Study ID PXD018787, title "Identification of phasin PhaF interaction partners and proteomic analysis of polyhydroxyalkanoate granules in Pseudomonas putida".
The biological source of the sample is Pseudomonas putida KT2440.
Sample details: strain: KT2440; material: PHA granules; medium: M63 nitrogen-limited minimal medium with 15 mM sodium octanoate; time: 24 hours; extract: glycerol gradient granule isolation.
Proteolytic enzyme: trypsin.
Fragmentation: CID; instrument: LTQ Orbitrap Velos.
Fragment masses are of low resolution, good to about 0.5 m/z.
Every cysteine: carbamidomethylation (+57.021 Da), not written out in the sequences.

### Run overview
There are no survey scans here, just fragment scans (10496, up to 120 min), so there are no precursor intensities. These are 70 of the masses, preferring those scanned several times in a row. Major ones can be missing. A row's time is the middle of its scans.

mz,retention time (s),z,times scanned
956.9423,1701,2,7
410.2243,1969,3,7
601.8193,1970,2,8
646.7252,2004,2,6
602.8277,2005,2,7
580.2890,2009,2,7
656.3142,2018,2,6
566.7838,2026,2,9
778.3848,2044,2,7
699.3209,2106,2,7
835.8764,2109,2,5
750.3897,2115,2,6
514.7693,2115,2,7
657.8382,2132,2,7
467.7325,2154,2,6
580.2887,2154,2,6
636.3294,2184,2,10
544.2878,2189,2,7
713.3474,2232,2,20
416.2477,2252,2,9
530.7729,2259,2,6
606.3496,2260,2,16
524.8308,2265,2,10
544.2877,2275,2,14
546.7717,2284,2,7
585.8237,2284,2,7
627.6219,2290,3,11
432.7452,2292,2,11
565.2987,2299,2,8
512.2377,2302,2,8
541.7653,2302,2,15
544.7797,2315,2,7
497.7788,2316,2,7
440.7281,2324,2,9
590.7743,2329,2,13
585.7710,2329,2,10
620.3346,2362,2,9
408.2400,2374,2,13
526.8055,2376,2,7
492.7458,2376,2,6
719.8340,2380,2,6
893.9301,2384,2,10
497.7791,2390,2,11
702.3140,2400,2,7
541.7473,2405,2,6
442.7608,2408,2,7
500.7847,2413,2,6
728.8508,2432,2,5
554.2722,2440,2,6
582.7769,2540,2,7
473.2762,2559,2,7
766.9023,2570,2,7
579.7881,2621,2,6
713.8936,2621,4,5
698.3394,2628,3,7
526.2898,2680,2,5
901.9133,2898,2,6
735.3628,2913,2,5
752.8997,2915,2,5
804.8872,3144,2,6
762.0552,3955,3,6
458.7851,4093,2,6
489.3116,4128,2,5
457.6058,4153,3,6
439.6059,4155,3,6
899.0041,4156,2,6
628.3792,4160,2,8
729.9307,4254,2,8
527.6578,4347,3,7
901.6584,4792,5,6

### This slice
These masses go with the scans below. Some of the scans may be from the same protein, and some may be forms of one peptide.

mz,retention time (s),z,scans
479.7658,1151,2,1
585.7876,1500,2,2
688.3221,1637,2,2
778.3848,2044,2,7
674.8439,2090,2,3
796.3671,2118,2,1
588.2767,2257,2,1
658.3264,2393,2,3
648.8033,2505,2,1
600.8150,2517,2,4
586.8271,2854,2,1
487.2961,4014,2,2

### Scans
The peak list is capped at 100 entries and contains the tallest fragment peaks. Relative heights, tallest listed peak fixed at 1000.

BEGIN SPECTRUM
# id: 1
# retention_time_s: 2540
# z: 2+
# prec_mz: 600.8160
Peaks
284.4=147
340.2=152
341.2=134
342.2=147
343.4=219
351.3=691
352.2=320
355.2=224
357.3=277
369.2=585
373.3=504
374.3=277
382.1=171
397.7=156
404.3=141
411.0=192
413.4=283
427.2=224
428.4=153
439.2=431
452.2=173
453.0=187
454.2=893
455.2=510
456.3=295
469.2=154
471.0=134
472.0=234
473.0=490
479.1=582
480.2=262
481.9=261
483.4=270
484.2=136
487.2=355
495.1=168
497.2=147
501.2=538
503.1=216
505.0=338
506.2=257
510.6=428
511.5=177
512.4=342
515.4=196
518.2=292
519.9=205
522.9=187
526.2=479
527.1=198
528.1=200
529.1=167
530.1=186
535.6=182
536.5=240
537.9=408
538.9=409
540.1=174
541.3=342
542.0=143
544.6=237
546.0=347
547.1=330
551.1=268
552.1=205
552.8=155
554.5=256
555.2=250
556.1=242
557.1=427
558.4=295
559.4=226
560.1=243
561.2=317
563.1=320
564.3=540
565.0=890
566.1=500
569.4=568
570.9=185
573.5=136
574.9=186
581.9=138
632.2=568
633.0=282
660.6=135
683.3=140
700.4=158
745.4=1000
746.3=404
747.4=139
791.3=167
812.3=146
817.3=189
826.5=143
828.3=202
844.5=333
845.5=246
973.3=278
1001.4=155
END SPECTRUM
Interpretation: LNEVLMQPEK (0.99)
Protein: UDP-N-acetylglucosamine--N-acetylmuramyl-(pentapeptide) pyrophosphoryl-undecaprenol N-acetylglucosamine transferase (murG, Q88N76)
Marked peaks:
- 340.2: b(3)-NH3
- 357.3: b(3)
- 373.3: y(3)
- 439.2: b(4)-NH3
- 487.2: y(8)++
- 501.2: y(4)
- 569.4: b(5)
- 632.2: y(5)
- 633.0: y(5) 13C
- 683.3: b(6)-NH3
- 700.4: b(6)
- 745.4: y(6)
- 746.3: y(6) 13C
- 844.5: y(7)

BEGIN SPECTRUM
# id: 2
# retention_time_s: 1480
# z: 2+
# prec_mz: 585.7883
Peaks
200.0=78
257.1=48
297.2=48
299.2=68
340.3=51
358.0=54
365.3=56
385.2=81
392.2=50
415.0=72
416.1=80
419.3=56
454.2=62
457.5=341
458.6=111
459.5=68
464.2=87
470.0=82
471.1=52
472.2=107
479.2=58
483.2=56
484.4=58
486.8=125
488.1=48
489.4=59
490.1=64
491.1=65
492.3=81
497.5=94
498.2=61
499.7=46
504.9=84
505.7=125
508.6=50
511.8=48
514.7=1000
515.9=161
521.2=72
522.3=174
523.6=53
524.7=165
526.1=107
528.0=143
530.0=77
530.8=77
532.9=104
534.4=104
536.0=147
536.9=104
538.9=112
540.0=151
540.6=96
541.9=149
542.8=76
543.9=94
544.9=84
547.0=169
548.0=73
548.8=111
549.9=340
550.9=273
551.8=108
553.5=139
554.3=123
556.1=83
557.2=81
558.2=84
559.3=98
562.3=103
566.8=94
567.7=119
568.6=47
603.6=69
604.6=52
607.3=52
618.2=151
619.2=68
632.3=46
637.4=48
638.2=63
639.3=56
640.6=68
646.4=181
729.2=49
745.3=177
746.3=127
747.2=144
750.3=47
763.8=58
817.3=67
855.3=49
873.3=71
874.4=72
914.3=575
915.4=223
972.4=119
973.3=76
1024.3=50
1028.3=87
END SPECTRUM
Interpretation: AANPAQAEEAAK (0.99)
Protein: cytochrome-c oxidase (ccoN-II, Q88F44)
Marked peaks:
- 257.1: b(3)
- 457.5: y(9)++
- 514.7: y(10)++
- 547.0: y(5)
- 548.0: y(5) 13C
- 549.9: y(11)++
- 607.3: b(7)-NH3
- 618.2: y(6)
- 619.2: y(6) 13C
- 729.2: y(7)-NH3
- 817.3: y(8)
- 914.3: y(9)
- 915.4: y(9) 13C
- 1024.3: b(11)
- 1028.3: y(10)

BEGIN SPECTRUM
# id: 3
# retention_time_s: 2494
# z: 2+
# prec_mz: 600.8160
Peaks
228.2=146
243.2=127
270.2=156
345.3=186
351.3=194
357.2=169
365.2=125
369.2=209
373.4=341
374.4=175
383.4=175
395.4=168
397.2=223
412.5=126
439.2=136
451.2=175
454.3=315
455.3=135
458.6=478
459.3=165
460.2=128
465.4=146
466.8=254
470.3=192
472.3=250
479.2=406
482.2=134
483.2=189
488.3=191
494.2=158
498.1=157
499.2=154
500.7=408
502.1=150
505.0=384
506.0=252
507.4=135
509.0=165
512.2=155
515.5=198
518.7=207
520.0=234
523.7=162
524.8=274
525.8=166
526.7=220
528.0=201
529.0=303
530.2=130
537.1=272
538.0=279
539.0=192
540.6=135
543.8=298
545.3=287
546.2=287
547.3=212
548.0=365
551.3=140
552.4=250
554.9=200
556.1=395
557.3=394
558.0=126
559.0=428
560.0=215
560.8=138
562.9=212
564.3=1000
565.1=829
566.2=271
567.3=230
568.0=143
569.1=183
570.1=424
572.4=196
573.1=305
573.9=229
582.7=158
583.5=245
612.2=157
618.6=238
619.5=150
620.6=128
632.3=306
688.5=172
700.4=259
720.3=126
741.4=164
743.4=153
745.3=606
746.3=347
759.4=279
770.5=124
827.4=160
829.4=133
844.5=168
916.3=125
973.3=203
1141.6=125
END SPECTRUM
Same precursor as scan 1. Shared peaks include that scan's b(3), b(6), y(5), y(6) and y(7).
Interpretation: LNEVLMQPEK (0.90)
Protein: UDP-N-acetylglucosamine--N-acetylmuramyl-(pentapeptide) pyrophosphoryl-undecaprenol N-acetylglucosamine transferase (murG, Q88N76)
Marked peaks:
- 228.2: b(2)
- 357.2: b(3)
- 373.4: y(3) or y(6)++
- 439.2: b(4)-NH3
- 551.3: b(5)-H2O
- 552.4: b(5)-NH3
- 632.3: y(5)
- 700.4: b(6)
- 745.3: y(6)
- 746.3: y(6) 13C
- 844.5: y(7)
- 973.3: y(8)

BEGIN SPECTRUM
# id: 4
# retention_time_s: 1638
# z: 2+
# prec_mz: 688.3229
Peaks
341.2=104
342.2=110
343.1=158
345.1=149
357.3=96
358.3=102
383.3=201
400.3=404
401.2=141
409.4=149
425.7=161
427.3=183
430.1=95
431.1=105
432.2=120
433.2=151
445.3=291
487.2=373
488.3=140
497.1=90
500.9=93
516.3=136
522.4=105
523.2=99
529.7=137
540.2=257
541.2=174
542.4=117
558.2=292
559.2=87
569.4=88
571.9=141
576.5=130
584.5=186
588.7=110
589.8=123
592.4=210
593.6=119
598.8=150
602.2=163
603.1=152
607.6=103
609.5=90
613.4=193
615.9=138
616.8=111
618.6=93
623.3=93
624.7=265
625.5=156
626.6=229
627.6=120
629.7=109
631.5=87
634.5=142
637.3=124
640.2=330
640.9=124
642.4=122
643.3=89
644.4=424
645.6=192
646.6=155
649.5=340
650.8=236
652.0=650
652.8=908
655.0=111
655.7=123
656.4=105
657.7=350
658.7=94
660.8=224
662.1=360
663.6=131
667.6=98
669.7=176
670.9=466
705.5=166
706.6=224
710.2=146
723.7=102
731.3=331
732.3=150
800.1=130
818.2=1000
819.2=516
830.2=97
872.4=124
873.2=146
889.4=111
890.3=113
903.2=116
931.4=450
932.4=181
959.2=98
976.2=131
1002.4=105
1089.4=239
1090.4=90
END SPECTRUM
Interpretation: TANSAISEDSPQR (0.99)
Protein: Paraquat-inducible protein B (PqiB like) (PP_2577, Q88JS2)
Marked peaks:
- 400.3: y(3)
- 401.2: y(3) 13C
- 487.2: y(4)
- 488.3: y(4) 13C
- 540.2: b(6)-H2O
- 558.2: b(6)
- 559.2: b(6) 13C
- 602.2: y(5)
- 731.3: y(6)
- 732.3: y(6) 13C
- 818.2: y(7)
- 819.2: y(7) 13C
- 889.4: b(9)
- 931.4: y(8)
- 932.4: y(8) 13C
- 1002.4: y(9)
- 1089.4: y(10)
- 1090.4: y(10) 13C

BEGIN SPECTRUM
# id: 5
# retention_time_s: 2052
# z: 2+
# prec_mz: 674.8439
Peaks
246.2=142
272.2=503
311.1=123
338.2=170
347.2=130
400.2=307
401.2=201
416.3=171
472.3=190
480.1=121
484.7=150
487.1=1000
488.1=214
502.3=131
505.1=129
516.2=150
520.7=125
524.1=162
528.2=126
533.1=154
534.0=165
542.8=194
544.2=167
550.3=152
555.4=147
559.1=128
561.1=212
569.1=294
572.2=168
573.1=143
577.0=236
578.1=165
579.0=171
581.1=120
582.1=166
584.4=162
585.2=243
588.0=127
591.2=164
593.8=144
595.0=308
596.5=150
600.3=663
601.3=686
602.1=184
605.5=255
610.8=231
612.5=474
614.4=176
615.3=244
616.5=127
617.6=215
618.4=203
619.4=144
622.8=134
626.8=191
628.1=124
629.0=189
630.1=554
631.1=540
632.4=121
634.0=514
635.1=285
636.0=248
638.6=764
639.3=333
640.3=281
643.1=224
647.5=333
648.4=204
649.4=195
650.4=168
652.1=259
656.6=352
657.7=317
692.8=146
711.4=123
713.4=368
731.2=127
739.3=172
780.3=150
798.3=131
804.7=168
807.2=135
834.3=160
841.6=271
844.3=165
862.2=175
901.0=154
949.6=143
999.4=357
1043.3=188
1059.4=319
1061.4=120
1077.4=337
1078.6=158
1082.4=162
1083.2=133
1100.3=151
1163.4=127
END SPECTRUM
Interpretation: M(+15.99)TTGTQIISQPR (0.99)
Protein: Protease HtpX (htpX, Q88LQ8)
Marked peaks:
- 272.2: y(2)
- 400.2: y(3)
- 480.1: a(5)
- 487.1: y(4)
- 488.1: y(4) 13C
- 600.3: y(5)
- 601.3: y(11)++
- 713.4: y(6)
- 841.6: y(7)
- 949.6: b(9)
- 999.4: y(9)
- 1077.4: b(10)

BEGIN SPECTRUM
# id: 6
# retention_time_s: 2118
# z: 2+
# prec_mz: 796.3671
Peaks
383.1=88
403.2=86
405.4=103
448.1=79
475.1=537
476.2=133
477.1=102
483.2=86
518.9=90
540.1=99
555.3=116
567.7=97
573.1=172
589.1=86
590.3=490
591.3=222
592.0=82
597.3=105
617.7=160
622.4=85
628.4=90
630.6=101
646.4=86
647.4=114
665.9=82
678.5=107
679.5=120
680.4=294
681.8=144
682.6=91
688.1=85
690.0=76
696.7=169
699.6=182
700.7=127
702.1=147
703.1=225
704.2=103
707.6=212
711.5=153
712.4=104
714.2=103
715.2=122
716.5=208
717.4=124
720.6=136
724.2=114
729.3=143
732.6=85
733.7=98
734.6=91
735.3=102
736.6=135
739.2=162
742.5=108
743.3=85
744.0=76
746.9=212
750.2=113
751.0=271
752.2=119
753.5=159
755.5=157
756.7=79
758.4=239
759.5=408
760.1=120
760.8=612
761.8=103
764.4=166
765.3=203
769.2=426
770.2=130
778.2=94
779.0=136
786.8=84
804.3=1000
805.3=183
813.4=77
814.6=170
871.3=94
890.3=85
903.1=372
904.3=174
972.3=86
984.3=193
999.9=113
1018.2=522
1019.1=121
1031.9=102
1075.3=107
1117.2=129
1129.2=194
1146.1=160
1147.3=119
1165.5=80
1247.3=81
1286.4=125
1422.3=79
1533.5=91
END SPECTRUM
Interpretation: VAAGM(+15.99)QDVTLDGQDR (0.99)
Protein: Methyl-accepting chemotaxis protein McpA (mcpA, Q88KP1)
Marked peaks:
- 475.1: y(4)
- 476.2: y(4) 13C
- 590.3: y(5)
- 591.3: y(5) 13C
- 703.1: y(6)
- 704.2: y(6) 13C
- 746.9: y(14)++
- 804.3: y(7)
- 805.3: y(7) 13C
- 871.3: b(9)-H2O
- 903.1: y(8)
- 904.3: y(8) 13C
- 984.3: b(10)-H2O
- 1018.2: y(9)
- 1019.1: y(9) 13C
- 1117.2: b(11)

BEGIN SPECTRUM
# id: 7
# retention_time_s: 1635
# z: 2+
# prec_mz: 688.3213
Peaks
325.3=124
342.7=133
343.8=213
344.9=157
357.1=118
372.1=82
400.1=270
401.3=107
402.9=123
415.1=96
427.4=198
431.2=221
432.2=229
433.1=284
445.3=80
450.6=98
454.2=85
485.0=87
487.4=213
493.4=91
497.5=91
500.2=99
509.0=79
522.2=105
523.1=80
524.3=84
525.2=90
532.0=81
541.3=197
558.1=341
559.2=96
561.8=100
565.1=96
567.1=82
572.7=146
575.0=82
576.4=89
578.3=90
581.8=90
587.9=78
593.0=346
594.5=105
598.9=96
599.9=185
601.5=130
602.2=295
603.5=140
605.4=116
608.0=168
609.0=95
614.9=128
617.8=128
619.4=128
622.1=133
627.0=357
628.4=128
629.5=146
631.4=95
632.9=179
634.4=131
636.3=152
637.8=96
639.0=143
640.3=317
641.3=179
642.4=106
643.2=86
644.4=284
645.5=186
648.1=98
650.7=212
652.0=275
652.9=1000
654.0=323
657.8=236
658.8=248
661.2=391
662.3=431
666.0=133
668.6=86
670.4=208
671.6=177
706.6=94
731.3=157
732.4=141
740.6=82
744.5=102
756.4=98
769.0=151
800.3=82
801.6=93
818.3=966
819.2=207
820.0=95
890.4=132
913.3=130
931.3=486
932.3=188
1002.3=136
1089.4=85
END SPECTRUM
The same precursor as scan 4 and at about the same time. The peaks in common include scan 4's b(6), y(3), y(5), y(6), y(7), y(8), y(9) and y(10).
Interpretation: TANSAISEDSPQR (0.99)
Protein: Paraquat-inducible protein B (PqiB like) (PP_2577, Q88JS2)
Marked peaks:
- 357.1: b(4)-NH3
- 400.1: y(3)
- 445.3: b(5)
- 558.1: b(6)
- 559.2: b(6) 13C
- 602.2: y(5)
- 731.3: y(6)
- 800.3: y(7)-H2O
- 818.3: y(7)
- 819.2: y(7) 13C
- 931.3: y(8)
- 932.3: y(8) 13C
- 1002.3: y(9)
- 1089.4: y(10)

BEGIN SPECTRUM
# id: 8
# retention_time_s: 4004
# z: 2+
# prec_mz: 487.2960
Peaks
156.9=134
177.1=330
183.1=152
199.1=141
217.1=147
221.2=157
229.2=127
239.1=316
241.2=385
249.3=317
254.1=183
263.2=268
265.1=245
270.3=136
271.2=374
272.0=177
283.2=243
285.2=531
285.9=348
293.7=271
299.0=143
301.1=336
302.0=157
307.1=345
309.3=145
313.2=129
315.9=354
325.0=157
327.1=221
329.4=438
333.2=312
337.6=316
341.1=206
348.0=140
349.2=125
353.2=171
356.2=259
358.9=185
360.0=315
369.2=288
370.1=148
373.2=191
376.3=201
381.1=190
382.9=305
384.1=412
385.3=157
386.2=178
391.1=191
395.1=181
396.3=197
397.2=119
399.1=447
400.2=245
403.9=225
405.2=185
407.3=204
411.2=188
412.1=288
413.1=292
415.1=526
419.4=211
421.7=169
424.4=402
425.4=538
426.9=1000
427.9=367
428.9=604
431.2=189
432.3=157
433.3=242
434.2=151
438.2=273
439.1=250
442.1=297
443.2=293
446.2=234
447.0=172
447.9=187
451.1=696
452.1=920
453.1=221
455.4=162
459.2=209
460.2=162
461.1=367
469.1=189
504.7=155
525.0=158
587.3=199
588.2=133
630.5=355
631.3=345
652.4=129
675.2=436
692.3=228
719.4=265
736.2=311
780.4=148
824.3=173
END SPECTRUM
Interpretation: not identified

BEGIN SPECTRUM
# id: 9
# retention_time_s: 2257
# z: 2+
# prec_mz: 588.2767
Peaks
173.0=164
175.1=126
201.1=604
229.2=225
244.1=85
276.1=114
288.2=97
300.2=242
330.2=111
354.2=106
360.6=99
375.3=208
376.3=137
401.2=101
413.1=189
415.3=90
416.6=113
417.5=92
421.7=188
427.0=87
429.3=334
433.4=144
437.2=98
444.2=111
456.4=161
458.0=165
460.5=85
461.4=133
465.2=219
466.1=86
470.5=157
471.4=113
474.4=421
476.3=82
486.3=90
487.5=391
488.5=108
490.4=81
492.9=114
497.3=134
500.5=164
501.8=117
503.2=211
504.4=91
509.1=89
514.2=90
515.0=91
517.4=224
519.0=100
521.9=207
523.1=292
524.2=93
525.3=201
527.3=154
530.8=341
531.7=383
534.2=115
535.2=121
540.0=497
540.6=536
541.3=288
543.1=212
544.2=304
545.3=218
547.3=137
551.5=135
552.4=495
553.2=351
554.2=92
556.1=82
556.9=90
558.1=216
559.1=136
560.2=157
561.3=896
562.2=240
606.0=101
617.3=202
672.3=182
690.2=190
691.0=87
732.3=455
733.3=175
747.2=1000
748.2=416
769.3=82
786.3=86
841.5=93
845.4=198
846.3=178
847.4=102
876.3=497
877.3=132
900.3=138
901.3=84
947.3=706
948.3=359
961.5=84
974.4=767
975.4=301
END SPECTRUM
Interpretation: DIAEGEGDLTR (0.99)
Protein: Methyl-accepting chemotaxis protein McpA (mcpA, Q88KP1)
Marked peaks:
- 175.1: y(1)
- 201.1: a(2)
- 229.2: b(2)
- 276.1: y(2)
- 300.2: b(3)
- 401.2: a(4)
- 429.3: b(4)
- 474.4: y(9)++
- 486.3: b(5) or y(4)-H2O
- 530.8: y(10)++
- 561.3: y(5)
- 562.2: y(5) 13C
- 672.3: b(7)
- 690.2: y(6)
- 747.2: y(7)
- 748.2: y(7) 13C
- 769.3: b(8)-H2O
- 876.3: y(8)
- 877.3: y(8) 13C
- 900.3: b(9)
- 901.3: b(9) 13C
- 947.3: y(9)
- 948.3: y(9) 13C

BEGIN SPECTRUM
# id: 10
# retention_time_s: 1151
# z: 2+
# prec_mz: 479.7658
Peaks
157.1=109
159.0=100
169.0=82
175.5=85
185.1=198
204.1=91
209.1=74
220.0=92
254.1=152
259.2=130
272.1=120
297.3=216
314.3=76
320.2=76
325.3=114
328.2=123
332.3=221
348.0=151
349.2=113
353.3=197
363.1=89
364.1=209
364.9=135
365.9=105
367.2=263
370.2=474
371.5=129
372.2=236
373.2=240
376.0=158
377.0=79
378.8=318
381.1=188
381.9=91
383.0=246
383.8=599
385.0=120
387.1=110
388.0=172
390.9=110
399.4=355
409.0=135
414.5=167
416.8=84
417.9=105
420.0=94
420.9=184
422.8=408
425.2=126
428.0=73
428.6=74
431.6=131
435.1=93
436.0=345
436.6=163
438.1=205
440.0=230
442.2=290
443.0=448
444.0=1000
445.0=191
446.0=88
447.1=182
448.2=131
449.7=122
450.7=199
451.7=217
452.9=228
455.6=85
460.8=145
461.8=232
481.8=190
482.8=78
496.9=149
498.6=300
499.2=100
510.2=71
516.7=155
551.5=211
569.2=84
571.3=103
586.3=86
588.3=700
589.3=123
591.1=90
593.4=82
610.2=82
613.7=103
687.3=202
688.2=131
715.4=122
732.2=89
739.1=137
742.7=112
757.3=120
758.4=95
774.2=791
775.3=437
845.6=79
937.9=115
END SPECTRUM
Interpretation: LASVQQQGK (0.99)
Protein: OmpA family protein (PP_4198, Q88FA0)
Marked peaks:
- 157.1: a(2)
- 185.1: b(2)
- 204.1: y(2)
- 254.1: b(3)-H2O
- 272.1: b(3)
- 332.3: y(3)
- 353.3: b(4)-H2O
- 499.2: b(5)
- 588.3: y(5)
- 589.3: y(5) 13C
- 687.3: y(6)
- 774.2: y(7)
- 775.3: y(7) 13C
- 845.6: y(8)

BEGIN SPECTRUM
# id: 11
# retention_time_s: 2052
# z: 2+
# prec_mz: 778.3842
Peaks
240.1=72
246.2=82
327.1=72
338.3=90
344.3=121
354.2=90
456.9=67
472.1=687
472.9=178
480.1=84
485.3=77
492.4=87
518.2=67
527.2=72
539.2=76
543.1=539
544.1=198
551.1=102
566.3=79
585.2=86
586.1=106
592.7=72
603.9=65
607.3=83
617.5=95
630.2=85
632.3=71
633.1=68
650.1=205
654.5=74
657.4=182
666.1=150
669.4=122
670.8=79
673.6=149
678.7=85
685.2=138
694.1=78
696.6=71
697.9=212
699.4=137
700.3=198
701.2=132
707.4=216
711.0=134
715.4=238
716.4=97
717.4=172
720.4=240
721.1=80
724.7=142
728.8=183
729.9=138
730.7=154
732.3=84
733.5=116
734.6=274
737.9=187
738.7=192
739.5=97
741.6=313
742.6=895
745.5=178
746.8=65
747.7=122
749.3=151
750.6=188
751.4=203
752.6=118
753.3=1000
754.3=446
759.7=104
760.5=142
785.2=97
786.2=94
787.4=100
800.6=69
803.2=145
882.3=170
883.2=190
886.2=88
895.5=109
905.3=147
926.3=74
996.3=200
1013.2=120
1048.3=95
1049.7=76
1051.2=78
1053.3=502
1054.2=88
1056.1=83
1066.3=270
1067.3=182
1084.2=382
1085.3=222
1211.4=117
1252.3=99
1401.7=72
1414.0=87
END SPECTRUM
Interpretation: ISGSSAGNEPIAPEAR (0.99)
Protein: Glucans biosynthesis glucosyltransferase H (opgH, Q88D04)
Marked peaks:
- 327.1: b(4)-H2O
- 472.1: y(4)
- 518.2: y(10)-H2O++
- 527.2: y(10)++
- 543.1: y(5)
- 544.1: y(5) 13C
- 753.3: y(7)
- 754.3: y(7) 13C
- 785.2: b(9)-H2O
- 803.2: b(9)
- 882.3: y(8)
- 883.2: b(10)-NH3
- 996.3: y(9) or b(11)-NH3
- 1013.2: b(11)
- 1053.3: y(10)
- 1054.2: y(10) 13C
- 1066.3: b(12)-H2O
- 1211.4: y(12)

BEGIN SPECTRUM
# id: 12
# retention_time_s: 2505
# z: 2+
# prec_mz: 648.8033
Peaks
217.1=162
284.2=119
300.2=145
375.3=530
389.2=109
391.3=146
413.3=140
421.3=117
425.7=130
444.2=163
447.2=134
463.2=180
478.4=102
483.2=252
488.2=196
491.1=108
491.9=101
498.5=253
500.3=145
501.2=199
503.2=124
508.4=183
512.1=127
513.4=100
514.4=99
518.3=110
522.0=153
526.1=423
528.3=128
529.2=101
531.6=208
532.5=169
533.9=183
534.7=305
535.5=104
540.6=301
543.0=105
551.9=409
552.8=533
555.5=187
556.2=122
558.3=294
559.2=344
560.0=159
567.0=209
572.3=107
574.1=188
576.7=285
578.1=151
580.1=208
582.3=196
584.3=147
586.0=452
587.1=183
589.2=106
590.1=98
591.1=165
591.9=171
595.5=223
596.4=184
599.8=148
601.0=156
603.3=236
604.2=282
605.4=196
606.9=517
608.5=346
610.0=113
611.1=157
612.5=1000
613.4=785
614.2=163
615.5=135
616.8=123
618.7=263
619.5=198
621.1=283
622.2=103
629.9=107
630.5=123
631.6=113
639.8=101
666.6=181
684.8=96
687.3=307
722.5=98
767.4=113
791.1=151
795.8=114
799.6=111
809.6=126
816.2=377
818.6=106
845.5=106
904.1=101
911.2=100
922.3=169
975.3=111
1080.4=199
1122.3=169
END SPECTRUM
Interpretation: SETYEQALAER (0.99)
Protein: Arginine-ornithine antiporter (arcD-I, Q88P51)
Marked peaks:
- 217.1: b(2)
- 375.3: y(3)
- 463.2: b(4)-H2O
- 488.2: y(4)
- 540.6: y(9)++
- 559.2: y(5)
- 560.0: y(5) 13C
- 639.8: parent-H2O++
- 687.3: y(6)
- 816.2: y(7)
- 922.3: b(8)
- 975.3: b(9)-H2O
- 1080.4: y(9)
- 1122.3: b(10)

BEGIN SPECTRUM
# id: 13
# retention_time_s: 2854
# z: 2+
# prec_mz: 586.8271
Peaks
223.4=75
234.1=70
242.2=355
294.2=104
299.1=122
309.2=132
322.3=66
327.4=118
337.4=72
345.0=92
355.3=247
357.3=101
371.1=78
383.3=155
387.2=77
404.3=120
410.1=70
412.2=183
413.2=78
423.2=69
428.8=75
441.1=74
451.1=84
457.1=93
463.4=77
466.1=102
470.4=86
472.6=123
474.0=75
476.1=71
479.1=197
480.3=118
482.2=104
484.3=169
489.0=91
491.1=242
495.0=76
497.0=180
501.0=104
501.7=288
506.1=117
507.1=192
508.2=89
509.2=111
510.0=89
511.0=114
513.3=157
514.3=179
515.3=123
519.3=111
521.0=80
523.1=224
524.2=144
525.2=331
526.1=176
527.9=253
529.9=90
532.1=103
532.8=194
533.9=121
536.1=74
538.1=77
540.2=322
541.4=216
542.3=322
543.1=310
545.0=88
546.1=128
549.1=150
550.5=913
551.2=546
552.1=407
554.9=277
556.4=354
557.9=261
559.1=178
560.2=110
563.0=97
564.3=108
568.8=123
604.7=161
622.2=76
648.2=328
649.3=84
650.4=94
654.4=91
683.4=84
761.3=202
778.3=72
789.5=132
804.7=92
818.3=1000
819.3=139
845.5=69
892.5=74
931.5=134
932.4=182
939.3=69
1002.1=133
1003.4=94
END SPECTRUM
Interpretation: AVALGIEDAVSK (0.99)
Protein: Peptidyl-prolyl cis-trans isomerase (fklB-II, Q88M60)
Marked peaks:
- 234.1: y(2)
- 242.2: b(3)
- 355.3: b(4)
- 387.2: y(4)-NH3
- 404.3: y(4)
- 412.2: b(5)
- 519.3: y(5)
- 525.2: b(6)
- 551.2: y(11)++
- 648.2: y(6)
- 649.3: y(6) 13C
- 654.4: b(7)
- 761.3: y(7)
- 818.3: y(8)
- 819.3: y(8) 13C
- 931.5: y(9)
- 939.3: b(10)

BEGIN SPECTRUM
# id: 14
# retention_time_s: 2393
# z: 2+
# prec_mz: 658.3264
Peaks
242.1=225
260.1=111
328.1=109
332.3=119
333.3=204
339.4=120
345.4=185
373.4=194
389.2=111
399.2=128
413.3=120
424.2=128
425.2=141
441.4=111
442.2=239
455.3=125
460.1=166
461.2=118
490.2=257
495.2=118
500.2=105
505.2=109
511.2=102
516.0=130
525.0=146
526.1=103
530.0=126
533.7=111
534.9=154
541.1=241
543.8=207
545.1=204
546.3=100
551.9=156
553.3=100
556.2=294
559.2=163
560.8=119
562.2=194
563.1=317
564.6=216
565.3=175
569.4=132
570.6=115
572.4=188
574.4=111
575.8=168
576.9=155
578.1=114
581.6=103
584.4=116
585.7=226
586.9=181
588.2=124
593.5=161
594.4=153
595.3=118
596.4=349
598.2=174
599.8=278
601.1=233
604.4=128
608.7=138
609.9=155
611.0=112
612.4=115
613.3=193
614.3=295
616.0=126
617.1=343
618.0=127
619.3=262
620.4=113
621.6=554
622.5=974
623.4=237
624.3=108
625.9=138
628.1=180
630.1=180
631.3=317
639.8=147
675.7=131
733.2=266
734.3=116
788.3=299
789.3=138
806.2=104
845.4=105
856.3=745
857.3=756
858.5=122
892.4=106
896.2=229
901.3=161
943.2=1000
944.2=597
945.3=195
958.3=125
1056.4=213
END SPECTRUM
Interpretation: STAISPTAYNYK (0.90)
Protein: cytochrome-c oxidase (ccoN-II, Q88F44)
Marked peaks:
- 242.1: b(3)-H2O
- 260.1: b(3)
- 373.4: b(4)
- 424.2: y(3)
- 442.2: b(5)-H2O
- 460.1: b(5)
- 856.3: y(7)
- 892.4: b(9)
- 943.2: y(8)
- 944.2: y(8) 13C
- 1056.4: y(9)

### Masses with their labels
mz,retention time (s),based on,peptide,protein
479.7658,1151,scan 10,LASVQQQGK,OmpA family protein (Q88FA0)
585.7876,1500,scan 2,AANPAQAEEAAK,ccoN-II
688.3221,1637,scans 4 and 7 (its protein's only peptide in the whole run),TANSAISEDSPQR,Paraquat-inducible protein B (PqiB like) (Q88JS2) (rests on one peptide)
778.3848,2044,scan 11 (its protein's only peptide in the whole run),ISGSSAGNEPIAPEAR,opgH (rests on one peptide)
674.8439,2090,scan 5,M(+15.99)TTGTQIISQPR,htpX
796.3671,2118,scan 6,VAAGM(+15.99)QDVTLDGQDR,mcpA
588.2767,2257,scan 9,DIAEGEGDLTR,mcpA
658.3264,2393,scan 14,STAISPTAYNYK,ccoN-II
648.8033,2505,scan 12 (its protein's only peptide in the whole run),SETYEQALAER,arcD-I (rests on one peptide)
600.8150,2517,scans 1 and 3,LNEVLMQPEK,murG
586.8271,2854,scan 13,AVALGIEDAVSK,fklB-II
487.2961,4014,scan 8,unlabelled,-

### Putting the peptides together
- Scans 2 and 14: 2 peptides of cytochrome-c oxidase (ccoN-II, Q88F44). These scans cover residues 2-13 and 462-473 of its 480 residues.
- Scans 6 and 9: 2 peptides of Methyl-accepting chemotaxis protein McpA (mcpA, Q88KP1). These scans cover residues 241-255 and 327-337 of its 643 residues.